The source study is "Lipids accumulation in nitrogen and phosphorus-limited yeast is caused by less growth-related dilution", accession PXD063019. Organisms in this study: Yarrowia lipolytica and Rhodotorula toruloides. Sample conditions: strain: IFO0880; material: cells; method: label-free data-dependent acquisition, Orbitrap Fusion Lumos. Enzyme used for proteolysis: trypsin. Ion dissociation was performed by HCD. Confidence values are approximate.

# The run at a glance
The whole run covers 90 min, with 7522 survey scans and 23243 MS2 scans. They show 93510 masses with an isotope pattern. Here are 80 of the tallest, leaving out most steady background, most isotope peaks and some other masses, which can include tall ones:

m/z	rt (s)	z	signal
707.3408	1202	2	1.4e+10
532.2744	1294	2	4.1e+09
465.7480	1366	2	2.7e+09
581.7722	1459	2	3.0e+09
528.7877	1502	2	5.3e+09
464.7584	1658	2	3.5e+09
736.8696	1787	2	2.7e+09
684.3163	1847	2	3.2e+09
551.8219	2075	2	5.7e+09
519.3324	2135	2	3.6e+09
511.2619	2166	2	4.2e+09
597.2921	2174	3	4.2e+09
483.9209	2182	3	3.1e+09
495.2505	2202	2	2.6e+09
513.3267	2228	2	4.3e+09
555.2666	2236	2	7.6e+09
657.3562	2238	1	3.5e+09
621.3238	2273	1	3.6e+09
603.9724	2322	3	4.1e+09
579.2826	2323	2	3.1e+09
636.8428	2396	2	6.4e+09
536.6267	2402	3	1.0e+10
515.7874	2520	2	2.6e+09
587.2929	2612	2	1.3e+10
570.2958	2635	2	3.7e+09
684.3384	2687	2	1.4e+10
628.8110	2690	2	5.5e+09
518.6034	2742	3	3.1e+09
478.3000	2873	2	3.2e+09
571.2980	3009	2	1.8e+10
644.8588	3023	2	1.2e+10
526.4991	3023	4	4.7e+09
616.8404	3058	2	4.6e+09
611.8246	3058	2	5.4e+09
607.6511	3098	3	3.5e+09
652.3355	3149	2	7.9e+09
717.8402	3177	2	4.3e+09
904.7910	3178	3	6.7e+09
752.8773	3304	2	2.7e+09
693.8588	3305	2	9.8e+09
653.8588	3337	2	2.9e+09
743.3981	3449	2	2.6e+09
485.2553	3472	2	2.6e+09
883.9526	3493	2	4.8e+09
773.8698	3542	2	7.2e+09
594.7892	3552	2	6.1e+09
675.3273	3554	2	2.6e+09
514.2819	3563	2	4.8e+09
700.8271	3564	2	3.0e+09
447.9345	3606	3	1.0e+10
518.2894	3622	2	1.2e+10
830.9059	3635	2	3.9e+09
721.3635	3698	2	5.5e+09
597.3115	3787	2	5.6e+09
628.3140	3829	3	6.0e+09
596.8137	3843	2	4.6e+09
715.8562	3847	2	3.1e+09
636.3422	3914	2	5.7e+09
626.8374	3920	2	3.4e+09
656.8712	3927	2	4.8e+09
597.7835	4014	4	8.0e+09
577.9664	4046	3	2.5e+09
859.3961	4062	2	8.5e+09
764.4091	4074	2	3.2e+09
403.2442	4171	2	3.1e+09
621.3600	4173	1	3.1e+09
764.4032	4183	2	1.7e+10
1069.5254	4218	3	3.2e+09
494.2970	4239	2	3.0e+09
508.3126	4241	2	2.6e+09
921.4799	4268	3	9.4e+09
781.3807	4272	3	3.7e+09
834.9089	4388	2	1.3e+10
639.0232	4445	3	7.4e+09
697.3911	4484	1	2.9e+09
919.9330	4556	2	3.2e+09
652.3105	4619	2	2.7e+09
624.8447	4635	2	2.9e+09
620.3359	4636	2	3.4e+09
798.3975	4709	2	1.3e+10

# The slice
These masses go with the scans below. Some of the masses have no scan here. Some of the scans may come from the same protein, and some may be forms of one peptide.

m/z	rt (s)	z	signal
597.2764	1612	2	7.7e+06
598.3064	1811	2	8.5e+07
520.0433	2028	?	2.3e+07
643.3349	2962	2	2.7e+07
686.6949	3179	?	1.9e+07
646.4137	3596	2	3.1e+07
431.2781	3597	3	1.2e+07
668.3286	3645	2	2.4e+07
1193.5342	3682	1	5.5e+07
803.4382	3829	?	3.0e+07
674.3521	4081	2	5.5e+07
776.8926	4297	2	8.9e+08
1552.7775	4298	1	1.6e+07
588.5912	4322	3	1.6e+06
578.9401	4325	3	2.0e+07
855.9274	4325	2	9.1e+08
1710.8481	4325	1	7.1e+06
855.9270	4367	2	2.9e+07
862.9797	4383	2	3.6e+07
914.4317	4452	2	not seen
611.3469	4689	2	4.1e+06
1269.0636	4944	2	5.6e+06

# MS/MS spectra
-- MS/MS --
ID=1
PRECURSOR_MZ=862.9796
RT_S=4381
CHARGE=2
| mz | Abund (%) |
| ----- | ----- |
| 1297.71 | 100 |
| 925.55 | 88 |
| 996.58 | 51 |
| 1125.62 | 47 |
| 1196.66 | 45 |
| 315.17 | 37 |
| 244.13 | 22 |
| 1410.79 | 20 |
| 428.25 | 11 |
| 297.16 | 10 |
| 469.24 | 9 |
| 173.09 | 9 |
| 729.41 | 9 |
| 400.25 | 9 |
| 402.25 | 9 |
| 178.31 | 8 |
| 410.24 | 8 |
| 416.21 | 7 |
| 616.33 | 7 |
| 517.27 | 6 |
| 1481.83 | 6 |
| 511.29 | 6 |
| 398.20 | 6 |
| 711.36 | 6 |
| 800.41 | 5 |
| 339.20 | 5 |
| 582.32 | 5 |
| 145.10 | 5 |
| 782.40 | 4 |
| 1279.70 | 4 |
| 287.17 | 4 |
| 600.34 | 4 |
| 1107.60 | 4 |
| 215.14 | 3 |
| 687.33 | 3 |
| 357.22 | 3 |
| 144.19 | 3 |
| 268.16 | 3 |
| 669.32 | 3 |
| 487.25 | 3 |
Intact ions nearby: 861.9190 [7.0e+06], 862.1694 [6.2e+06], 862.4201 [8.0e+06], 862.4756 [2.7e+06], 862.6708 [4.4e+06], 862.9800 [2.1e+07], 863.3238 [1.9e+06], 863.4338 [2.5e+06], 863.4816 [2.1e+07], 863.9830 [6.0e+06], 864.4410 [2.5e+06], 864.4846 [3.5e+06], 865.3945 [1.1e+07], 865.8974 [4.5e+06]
Match: TAAAITAQ(deam)APVLVDNLR
Conf.: confident
Annotation:
ion	m/z
y3	402.25
y4	517.27
y8	925.55
y9	996.58
y10	1125.62
y11	1196.66
y12	1297.71
y13	1410.79
y14	1481.83
b2	173.09
b3	244.13
b4	315.17
b5	428.25
b9	800.41
y12-H2O	1279.70
b4-H2O	297.16
b5-H2O	410.24
b6-H2O	511.29
b7-H2O	582.32
b8-H2O	711.36
b9-H2O	782.40
a2	145.10
a4	287.17
a5	400.25
internal IT	215.14
internal APV	268.16

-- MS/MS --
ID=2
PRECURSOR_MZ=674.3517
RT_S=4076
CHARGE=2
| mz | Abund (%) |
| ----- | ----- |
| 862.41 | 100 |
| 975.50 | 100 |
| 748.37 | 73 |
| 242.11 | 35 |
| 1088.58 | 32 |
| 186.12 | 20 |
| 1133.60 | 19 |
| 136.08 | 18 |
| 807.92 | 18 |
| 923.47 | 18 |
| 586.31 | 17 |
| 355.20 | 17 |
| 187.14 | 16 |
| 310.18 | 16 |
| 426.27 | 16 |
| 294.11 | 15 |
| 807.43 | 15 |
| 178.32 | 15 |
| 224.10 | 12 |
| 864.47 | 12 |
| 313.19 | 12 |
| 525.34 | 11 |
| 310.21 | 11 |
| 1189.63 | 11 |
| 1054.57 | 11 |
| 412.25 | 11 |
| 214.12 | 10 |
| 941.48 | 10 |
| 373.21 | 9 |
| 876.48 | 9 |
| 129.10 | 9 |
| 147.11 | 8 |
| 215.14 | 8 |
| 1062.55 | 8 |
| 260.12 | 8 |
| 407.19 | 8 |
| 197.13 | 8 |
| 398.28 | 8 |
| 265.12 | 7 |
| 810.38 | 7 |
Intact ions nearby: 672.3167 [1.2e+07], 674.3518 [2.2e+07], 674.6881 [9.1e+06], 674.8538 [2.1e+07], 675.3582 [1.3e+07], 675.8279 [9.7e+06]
Match: ASTLLNPC(nem)IYK
Conf.: confident
Annotation:
ion	m/z
y1	147.11
y2	310.18
y5	748.37
y6	862.41
y7	975.50
y8	1088.58
y9	1189.63
b3	260.12
b4	373.21
y1-H2O	129.10
y9-H2O^2	586.31
b3-H2O	242.11
b4-H2O	355.20
internal TL-CO	187.14
internal TL-H2O	197.13
internal TL	215.14
Y immonium	136.08

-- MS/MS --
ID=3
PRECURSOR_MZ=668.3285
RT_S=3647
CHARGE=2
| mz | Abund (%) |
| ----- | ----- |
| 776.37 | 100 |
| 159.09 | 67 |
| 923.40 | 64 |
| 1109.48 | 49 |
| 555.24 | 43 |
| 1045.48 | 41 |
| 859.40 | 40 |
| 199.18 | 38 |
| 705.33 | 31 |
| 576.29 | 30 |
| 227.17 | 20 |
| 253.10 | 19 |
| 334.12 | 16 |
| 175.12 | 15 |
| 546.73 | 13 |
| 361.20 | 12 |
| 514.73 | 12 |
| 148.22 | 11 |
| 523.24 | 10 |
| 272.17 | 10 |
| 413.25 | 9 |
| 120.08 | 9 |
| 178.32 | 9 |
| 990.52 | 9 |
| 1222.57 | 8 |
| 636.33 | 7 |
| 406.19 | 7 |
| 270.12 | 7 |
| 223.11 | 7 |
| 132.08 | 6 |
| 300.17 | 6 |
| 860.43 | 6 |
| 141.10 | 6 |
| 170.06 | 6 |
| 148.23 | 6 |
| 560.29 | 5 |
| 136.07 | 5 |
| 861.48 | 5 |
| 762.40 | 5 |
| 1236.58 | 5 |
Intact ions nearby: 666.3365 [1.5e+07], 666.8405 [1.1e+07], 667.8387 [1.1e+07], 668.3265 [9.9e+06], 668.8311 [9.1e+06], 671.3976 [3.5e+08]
Match: ILWM(ox)AESQWR
Conf.: confident
Annotation:
ion	m/z
y1	175.12
y2	361.20
y4	576.29
y5	705.33
y6	776.37
y7	923.40
y8	1109.48
y8^2	555.24
y9	1222.57
b2	227.17
b3	413.25
b4	560.29
y7-CH4SO	859.40
y8-CH4SO	1045.48
y8-CH4SO^2	523.24
y8-NH3^2	546.73
a2	199.18
precursor-CH4SO^2	636.33
internal LW-CO	272.17
internal LW	300.17
internal WM(ox)	334.12
W immonium	159.09

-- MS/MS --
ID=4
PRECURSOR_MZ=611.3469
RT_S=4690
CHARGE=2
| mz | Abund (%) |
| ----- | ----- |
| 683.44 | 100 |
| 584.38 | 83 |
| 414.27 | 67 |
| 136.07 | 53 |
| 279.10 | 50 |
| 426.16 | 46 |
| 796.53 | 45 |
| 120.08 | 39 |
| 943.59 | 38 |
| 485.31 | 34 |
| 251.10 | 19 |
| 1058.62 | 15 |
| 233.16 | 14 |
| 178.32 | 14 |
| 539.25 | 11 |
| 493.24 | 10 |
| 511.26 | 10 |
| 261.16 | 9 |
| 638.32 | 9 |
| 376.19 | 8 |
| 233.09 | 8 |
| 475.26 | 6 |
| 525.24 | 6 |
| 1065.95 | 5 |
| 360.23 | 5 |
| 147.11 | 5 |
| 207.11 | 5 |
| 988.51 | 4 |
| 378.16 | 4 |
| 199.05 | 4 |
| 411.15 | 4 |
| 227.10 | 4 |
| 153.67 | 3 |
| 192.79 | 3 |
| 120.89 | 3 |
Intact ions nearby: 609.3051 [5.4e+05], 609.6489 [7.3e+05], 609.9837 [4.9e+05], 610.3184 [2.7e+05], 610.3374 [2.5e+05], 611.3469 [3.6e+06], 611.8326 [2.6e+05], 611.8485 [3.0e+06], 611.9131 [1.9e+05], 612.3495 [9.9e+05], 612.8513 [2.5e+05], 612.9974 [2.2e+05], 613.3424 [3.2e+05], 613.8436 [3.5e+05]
Match: YDFLVVAPGLK
Conf.: confident
Annotation:
ion	m/z
y1	147.11
y4	414.27
y5	485.31
y6	584.38
y7	683.44
y8	796.53
y9	943.59
y10	1058.62
b2	279.10
b3	426.16
b4	539.25
b5	638.32
a2	251.10
internal FL-CO	233.16
internal FL	261.16
internal FLV	360.23
internal DFL	376.19
F immonium	120.08
Y immonium	136.07

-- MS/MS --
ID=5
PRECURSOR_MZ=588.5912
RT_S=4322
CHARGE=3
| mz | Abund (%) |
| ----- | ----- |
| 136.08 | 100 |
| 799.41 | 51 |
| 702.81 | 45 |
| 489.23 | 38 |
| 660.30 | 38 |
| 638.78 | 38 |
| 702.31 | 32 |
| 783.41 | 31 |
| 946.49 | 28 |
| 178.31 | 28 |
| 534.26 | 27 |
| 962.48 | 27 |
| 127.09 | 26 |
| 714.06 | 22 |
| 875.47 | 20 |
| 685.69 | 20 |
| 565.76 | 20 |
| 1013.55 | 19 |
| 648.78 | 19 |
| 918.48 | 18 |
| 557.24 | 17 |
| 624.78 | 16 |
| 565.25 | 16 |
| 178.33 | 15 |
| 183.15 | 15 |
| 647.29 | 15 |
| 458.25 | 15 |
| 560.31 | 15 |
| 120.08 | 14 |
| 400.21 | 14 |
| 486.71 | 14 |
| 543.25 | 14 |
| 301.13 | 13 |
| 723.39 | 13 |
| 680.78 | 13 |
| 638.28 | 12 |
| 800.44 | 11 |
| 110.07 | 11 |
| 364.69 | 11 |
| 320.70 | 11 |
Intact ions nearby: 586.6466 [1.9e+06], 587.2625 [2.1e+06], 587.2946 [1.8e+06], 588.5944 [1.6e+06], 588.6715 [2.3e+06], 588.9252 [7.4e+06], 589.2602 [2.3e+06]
Match: no reliable match

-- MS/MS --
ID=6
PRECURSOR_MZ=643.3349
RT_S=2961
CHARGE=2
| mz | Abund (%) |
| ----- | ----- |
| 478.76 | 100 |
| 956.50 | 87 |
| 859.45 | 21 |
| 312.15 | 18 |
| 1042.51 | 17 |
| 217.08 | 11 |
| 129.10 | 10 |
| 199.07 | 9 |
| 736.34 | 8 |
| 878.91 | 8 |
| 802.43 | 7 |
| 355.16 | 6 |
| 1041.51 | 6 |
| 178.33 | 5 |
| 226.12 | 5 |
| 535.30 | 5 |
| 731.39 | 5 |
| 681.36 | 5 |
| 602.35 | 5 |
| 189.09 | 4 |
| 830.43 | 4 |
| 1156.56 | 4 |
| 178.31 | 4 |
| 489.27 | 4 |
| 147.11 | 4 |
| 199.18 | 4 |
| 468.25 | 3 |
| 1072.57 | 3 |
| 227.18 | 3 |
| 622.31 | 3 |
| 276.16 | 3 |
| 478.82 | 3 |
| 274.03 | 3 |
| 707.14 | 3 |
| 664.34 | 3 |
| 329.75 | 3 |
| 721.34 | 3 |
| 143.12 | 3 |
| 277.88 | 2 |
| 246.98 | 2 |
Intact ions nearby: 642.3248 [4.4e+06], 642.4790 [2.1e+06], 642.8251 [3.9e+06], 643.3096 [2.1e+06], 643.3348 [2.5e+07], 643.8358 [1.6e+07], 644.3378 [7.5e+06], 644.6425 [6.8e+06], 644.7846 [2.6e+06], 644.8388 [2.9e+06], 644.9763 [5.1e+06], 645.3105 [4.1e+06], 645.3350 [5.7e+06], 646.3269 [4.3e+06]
Match: DTLPGAEINVEK
Conf.: confident
Annotation:
ion	m/z
y1	147.11
y2	276.16
y4	489.27
y5	602.35
y6	731.39
y7	802.43
y8	859.45
y9	956.50
y9^2	478.76
y10^2	535.30
b2	217.08
y1-H2O	129.10
b2-H2O	199.07
b3-H2O	312.15
a2	189.09
internal PGA	226.12
internal PGAE	355.16
internal PGAEI	468.25

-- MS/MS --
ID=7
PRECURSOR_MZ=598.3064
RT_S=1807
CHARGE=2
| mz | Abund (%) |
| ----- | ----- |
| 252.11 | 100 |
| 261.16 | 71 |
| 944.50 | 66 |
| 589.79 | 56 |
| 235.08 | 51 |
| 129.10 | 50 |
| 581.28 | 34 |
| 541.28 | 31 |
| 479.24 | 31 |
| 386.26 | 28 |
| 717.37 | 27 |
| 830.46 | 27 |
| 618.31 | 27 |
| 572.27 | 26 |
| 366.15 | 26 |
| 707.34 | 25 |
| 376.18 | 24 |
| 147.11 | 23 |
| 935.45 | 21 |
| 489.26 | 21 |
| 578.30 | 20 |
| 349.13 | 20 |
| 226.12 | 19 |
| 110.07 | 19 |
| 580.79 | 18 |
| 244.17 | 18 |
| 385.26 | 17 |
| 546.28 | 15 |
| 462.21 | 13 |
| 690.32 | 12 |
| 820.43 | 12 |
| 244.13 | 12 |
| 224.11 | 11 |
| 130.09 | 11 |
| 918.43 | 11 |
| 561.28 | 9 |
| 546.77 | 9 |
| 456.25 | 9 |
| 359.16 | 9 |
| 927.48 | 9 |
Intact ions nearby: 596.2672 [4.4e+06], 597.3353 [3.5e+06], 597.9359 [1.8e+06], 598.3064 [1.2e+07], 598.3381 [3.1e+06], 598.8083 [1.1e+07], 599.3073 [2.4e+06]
Match: NHNLVEIDNK
Conf.: confident
Annotation:
ion	m/z
y1	147.11
y2	261.16
y3	376.18
y4	489.26
y5	618.31
y6	717.37
y7	830.46
y8	944.50
y9^2	541.28
b2	252.11
b3	366.15
b4	479.24
b5	578.30
b6	707.34
b7	820.43
b8	935.45
y1-H2O	129.10
y1-NH3	130.09
y2-NH3	244.13
y3-NH3	359.16
y8-NH3	927.48
b2-NH3	235.08
b3-NH3	349.13
b4-NH3	462.21
b5-NH3	561.28
b6-NH3	690.32
b8-NH3	918.43
a2	224.11
precursor-NH3^2	589.79
internal NLVE	456.25
H immonium	110.07

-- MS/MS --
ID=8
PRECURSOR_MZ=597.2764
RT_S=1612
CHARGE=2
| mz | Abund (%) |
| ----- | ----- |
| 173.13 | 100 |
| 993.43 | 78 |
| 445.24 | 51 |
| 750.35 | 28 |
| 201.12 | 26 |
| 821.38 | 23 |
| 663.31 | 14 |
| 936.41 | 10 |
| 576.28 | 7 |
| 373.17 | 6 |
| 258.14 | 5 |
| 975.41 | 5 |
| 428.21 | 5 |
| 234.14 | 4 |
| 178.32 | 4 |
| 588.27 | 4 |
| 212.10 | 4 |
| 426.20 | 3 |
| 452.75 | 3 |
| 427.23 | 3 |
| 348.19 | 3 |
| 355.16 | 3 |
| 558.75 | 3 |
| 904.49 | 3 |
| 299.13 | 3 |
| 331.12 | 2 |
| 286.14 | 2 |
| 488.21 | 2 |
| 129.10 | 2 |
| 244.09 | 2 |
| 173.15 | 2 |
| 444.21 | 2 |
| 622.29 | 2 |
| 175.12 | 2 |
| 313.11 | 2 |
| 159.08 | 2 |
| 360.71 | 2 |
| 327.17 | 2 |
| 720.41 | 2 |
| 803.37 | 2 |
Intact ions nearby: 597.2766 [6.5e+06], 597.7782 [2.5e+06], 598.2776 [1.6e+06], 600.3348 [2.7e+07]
Match: SLGDASSMPNSK
Conf.: confident
Annotation:
ion	m/z
y2	234.14
y3	348.19
y4	445.24
y5	576.28
y6	663.31
y7	750.35
y8	821.38
y9	936.41
y10	993.43
b2	201.12
b3	258.14
b4	373.17
b5	444.21
y1-H2O	129.10
y4-H2O	427.23
y4-NH3	428.21
y8-H2O	803.37
y10-H2O	975.41
y10-H2O^2	488.21
b4-H2O	355.16
b5-H2O	426.20
a2	173.13
precursor-H2O^2	588.27
internal AS	159.08
internal PN	212.10
internal GDA	244.09
internal LGD	286.14
internal PNS	299.13
internal GDAS	331.12

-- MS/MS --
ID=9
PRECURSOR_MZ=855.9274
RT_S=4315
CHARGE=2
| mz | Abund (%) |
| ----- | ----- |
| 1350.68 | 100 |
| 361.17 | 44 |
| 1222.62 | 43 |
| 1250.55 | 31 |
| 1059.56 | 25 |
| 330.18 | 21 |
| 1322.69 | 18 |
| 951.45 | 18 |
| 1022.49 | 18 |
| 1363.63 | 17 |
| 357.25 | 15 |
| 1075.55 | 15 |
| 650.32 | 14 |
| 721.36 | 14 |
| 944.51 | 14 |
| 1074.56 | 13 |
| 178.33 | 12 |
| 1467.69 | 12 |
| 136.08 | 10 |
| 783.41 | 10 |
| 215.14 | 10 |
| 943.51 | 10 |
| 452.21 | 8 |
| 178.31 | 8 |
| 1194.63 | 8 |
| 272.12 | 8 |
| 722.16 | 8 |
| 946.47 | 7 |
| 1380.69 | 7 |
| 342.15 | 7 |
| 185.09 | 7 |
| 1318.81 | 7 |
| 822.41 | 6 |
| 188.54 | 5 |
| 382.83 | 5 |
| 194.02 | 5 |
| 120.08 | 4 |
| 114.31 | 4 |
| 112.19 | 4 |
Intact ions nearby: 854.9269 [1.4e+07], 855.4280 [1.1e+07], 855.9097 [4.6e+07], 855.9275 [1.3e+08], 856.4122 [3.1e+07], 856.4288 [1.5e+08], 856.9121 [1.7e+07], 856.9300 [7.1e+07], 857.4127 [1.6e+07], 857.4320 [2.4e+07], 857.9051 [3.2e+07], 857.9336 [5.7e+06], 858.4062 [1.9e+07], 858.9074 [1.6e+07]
Match: GPFRPIDYLYQPSSA
Conf.: probable
Annotation:
ion	m/z
y4	361.17
b7	783.41
b8	946.47
b9	1059.56
b10	1222.62
b11	1350.68
a10	1194.63
a11	1322.69
internal PS	185.09
internal PSS	272.12
F immonium	120.08
Y immonium	136.08
Another precursor seems to contribute: FTVIC(nem)AETAPSFSGR/2 at m/z 855.91, with y6 650.32, y7 721.36, y8 822.41, y9 951.45, y10 1022.49, y11 1250.55, y12 1363.63

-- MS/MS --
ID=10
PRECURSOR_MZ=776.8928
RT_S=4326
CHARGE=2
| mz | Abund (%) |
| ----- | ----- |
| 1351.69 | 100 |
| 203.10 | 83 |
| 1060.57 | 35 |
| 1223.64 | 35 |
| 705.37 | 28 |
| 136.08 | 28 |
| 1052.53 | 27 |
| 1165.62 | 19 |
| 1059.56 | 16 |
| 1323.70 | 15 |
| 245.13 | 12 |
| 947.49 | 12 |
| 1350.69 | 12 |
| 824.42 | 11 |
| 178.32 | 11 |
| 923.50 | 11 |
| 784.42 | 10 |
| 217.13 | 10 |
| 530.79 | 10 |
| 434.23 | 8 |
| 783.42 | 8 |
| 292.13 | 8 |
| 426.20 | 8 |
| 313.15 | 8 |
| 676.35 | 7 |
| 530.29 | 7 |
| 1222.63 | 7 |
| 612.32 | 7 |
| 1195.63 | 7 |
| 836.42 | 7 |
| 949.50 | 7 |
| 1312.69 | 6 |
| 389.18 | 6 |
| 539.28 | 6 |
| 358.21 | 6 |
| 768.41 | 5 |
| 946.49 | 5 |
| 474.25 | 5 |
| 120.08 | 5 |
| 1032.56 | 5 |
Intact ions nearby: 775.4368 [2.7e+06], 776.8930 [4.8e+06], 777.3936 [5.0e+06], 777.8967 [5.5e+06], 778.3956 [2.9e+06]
Compared with scan 9, the neutral mass is about 158.07 Da lighter. The peaks in common include scan 9's b7, b8, b9, b10 and b11. Shifted by that mass: scan 9's y4 to 203.10 (y2 here).
Match: GPFRPIDYLYQPS
Conf.: probable
Annotation:
ion	m/z
y2	203.10
b7	783.42
b8	946.49
b9	1059.56
b9^2	530.29
b10	1222.63
b11	1350.69
y3-H2O	313.15
internal YQP	389.18
F immonium	120.08
Y immonium	136.08
b9^2 iso1	530.79

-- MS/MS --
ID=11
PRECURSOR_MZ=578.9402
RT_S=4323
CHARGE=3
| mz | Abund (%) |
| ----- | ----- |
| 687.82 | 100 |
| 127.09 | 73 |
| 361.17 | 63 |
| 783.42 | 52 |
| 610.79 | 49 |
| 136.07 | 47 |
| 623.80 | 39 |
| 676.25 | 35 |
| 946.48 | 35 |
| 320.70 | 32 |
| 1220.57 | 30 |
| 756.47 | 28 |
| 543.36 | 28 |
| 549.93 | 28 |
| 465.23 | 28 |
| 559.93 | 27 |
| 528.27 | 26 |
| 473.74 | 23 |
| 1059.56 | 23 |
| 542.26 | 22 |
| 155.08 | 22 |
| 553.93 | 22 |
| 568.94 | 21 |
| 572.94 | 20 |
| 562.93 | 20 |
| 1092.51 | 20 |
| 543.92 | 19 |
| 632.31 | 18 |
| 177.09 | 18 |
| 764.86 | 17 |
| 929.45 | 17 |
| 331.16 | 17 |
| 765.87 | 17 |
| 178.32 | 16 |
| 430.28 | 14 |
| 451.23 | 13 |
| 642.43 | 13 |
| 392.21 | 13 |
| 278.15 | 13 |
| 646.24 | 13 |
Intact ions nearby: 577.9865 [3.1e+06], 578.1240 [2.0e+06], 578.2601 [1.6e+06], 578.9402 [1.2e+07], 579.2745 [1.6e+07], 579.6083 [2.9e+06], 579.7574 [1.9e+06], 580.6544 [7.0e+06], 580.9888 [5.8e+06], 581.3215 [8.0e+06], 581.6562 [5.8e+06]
Match: not identified

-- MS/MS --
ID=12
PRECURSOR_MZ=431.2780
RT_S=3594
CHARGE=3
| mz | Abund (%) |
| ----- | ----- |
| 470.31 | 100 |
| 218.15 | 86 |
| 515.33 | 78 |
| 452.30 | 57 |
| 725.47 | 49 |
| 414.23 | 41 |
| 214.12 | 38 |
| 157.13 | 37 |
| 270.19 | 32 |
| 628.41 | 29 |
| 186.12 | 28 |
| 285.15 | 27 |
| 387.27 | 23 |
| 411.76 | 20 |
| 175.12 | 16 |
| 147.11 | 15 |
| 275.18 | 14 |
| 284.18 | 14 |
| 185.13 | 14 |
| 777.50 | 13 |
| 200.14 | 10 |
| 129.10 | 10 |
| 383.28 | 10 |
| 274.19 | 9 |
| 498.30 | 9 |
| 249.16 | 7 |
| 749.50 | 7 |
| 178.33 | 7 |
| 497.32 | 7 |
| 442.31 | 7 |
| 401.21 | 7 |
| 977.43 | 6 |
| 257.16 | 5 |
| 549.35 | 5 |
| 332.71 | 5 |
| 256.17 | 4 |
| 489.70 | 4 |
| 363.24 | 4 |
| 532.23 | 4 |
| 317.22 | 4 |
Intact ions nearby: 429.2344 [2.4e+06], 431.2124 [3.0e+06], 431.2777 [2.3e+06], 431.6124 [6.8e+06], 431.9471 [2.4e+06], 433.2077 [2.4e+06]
Match: RILSPPIQLVR
Conf.: confident
Annotation:
ion	m/z
y1	175.12
y2	274.19
y3	387.27
y4	515.33
y5	628.41
y6	725.47
y6^2	363.24
y7^2	411.76
b3	383.28
b4	470.31
b5^2	284.18
b6^2	332.71
b7	777.50
y2-NH3	257.16
y4-H2O	497.32
y4-NH3	498.30
b4-H2O	452.30
b5-H2O	549.35
b5-H2O^2	275.18
a4	442.31
a7	749.50

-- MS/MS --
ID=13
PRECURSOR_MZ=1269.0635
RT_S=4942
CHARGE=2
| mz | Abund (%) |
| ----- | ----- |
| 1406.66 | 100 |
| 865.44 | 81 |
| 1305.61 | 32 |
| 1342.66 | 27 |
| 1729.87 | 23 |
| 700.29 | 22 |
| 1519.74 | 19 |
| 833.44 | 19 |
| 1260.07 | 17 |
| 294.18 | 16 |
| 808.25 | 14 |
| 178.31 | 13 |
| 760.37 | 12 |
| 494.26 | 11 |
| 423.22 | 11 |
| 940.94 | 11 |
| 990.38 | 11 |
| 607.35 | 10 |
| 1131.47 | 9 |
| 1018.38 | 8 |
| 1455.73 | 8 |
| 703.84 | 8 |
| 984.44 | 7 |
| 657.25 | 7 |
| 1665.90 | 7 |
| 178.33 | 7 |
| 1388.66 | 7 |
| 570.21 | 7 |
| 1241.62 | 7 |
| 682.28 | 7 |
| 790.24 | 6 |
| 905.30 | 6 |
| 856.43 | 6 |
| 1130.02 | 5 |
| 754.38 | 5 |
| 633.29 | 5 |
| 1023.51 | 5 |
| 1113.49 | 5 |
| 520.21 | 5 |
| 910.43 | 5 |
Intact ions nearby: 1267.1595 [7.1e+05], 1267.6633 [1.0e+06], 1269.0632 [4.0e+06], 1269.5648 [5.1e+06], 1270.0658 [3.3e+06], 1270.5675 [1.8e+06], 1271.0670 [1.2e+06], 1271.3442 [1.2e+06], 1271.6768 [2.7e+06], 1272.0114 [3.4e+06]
Match: YDGYASC(triox)PLLTGHDELM(ox)LAEFK
Conf.: probable
Annotation:
ion	m/z
y2	294.18
y3	423.22
y4	494.26
y5	607.35
y6	754.38
y11	1305.61
y12	1406.66
y12^2	703.84
y13	1519.74
y13^2	760.37
y15	1729.87
y15^2	865.44
y16^2	940.94
y17^2	984.44
y20^2	1130.02
b5	570.21
b6	657.25
b7	808.25
b8	905.30
b9	1018.38
b10	1131.47
y11-CH4SO	1241.62
y12-CH4SO	1342.66
y12-H2O	1388.66
y15-CH4SO^2	833.44
y15-H2O^2	856.43
b7-H2O	790.24
a9	990.38
precursor-H2O^2	1260.07

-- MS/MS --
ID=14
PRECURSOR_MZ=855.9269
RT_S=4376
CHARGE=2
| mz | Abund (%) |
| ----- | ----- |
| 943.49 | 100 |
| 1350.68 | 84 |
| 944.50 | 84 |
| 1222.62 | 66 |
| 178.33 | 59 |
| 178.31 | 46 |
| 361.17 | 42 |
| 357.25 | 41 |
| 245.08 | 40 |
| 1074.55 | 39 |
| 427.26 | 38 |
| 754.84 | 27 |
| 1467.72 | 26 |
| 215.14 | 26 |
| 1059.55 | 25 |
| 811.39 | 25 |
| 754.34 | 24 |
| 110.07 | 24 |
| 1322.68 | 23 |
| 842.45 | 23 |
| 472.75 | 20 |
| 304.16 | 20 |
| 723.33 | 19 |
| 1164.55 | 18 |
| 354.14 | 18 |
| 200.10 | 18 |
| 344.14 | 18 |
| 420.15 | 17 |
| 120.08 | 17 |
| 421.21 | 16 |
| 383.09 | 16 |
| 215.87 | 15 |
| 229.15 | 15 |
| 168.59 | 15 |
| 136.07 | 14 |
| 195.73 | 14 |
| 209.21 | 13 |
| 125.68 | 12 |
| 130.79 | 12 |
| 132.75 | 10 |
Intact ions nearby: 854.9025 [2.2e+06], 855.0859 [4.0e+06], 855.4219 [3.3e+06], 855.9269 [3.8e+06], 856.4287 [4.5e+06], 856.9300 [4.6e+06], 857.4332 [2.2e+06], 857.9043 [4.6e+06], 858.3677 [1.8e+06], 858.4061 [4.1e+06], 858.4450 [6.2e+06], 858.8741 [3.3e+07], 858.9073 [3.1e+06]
Same precursor as scan 9. Recurring here: that scan's b9, b10, b11 and y4.
Match: GPFRPIDYLYQPSSA
Conf.: probable
Annotation:
ion	m/z
y4	361.17
b9	1059.55
b10	1222.62
b11	1350.68
b14^2	811.39
F immonium	120.08
Y immonium	136.07

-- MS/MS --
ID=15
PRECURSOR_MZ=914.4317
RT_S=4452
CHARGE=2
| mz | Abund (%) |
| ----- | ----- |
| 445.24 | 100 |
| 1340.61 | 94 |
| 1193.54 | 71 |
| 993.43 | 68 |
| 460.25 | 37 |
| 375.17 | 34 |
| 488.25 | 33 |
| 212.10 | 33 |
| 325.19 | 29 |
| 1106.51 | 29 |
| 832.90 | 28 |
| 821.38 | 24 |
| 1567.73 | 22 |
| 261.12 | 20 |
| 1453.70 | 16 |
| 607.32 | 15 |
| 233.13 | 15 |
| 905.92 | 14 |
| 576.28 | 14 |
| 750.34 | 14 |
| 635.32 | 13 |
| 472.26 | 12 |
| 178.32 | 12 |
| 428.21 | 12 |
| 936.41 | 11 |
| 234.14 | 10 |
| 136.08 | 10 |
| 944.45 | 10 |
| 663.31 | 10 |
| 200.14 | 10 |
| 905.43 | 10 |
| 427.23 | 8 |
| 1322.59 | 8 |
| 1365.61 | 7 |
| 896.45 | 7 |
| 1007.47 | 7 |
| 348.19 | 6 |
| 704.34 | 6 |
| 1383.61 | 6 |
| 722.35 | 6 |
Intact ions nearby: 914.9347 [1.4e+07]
Relative to scan 8, the neutral mass is about 634.31 Da heavier. The peaks in common include scan 8's y3, y4, y5, y6, y7, y8, y9 and y10. Shifted by that mass: scan 8's b4 to 1007.47 (b9 here).
Match: YPNIFSLGDASSMPNSK
Conf.: confident
Annotation:
ion	m/z
y2	234.14
y3	348.19
y4	445.24
y5	576.28
y6	663.31
y7	750.34
y8	821.38
y9	936.41
y10	993.43
y11	1106.51
y12	1193.54
y13	1340.61
y14	1453.70
y15	1567.73
y16^2	832.90
b2	261.12
b3	375.17
b4	488.25
b5	635.32
b6	722.35
b9	1007.47
y4-H2O	427.23
y4-NH3	428.21
y13-H2O	1322.59
b6-H2O	704.34
b13-H2O	1365.61
a2	233.13
a4	460.25
a5	607.32
precursor-H2O^2	905.43
precursor-NH3^2	905.92
internal PN	212.10
internal PNI	325.19
internal PNIF	472.26
Y immonium	136.08

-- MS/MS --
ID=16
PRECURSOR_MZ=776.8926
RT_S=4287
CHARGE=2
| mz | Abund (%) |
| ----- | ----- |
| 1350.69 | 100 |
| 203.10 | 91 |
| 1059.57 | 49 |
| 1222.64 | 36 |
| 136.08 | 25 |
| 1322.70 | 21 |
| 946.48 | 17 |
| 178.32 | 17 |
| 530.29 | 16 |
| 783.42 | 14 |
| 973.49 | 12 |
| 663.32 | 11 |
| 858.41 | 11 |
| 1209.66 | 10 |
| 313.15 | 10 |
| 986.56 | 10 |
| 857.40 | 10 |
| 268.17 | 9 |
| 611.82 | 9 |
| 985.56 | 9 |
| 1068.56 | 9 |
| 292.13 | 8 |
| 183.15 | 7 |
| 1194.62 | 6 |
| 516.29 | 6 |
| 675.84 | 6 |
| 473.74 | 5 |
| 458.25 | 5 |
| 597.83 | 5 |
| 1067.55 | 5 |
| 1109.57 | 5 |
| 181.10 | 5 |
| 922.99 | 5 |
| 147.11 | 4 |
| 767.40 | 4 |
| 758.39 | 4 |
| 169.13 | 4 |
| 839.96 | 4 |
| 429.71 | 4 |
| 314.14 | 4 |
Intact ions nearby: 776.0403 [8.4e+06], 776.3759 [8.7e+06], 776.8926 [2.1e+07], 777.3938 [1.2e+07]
The same precursor as scan 10. The peaks in common include scan 10's b7, b8, b9, b9^2, b10, b11 and y2.
Match: GPFRPIDYLYQPS
Conf.: confident
Annotation:
ion	m/z
y2	203.10
b4	458.25
b7	783.42
b8	946.48
b8^2	473.74
b9	1059.57
b9^2	530.29
b10	1222.64
b10^2	611.82
b11	1350.69
b11^2	675.84
y3-H2O	313.15
y3-NH3	314.14
a11	1322.70
internal YQ	292.13
Y immonium	136.08

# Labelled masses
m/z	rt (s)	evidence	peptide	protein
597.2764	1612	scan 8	SLGDASSMPNSK	Sulfide:quinone oxidoreductase, mitochondrial (A0A2T0ABX1)
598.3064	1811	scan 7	NHNLVEIDNK	Sulfide:quinone oxidoreductase, mitochondrial (A0A2T0ABX1)
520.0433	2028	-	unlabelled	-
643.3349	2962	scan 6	DTLPGAEINVEK	Ribosomal RNA-processing protein 8 (A0A0K3CK78)
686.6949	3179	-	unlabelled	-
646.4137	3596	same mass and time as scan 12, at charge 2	RILSPPIQLVR	Proteophosphoglycan ppg4 (A0A0K3CE78)
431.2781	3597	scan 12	RILSPPIQLVR	Proteophosphoglycan ppg4 (A0A0K3CE78)
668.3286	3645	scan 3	ILWM(ox)AESQWR	Sulfide:quinone oxidoreductase, mitochondrial (A0A2T0ABX1)
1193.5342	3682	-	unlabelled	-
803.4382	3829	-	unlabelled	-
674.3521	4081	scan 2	ASTLLNPC(nem)IYK	Ribosomal RNA-processing protein 8 (A0A0K3CK78)
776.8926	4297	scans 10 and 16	GPFRPIDYLYQPS	Sulfide:quinone oxidoreductase, mitochondrial (A0A2T0ABX1)
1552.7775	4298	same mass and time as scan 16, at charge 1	GPFRPIDYLYQPS	Sulfide:quinone oxidoreductase, mitochondrial (A0A2T0ABX1)
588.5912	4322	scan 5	unlabelled	-
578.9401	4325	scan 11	unlabelled	-
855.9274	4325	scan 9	GPFRPIDYLYQPSSA	Sulfide:quinone oxidoreductase, mitochondrial (A0A2T0ABX1)
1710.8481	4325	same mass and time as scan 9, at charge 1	GPFRPIDYLYQPSSA	Sulfide:quinone oxidoreductase, mitochondrial (A0A2T0ABX1)
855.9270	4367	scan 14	GPFRPIDYLYQPSSA	Sulfide:quinone oxidoreductase, mitochondrial (A0A2T0ABX1)
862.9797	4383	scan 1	TAAAITAQ(deam)APVLVDNLR	Sulfide:quinone oxidoreductase, mitochondrial (A0A2T0ABX1)
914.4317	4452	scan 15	YPNIFSLGDASSMPNSK	Sulfide:quinone oxidoreductase, mitochondrial (A0A2T0ABX1)
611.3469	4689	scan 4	YDFLVVAPGLK	Sulfide:quinone oxidoreductase, mitochondrial (A0A2T0ABX1)
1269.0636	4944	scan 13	YDGYASC(triox)PLLTGHDELM(ox)LAEFK	Sulfide:quinone oxidoreductase, mitochondrial (A0A2T0ABX1)

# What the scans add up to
- Scans 1, 3, 4, 7, 8, 9, 10, 13, 14, 15 and 16: 9 peptides of Sulfide:quinone oxidoreductase, mitochondrial (AAT19DRAFT_13564, A0A2T0ABX1). These scans cover residues 131-141, 203-212, 255-264, 321-354, 366-387 and 436-450 of its 450 residues.
- Scans 2 and 6: 2 peptides of Ribosomal RNA-processing protein 8 (FGENESH: predicted gene_6.414, A0A0K3CK78). These scans cover residues 55-66 and 375-385 of its 387 residues.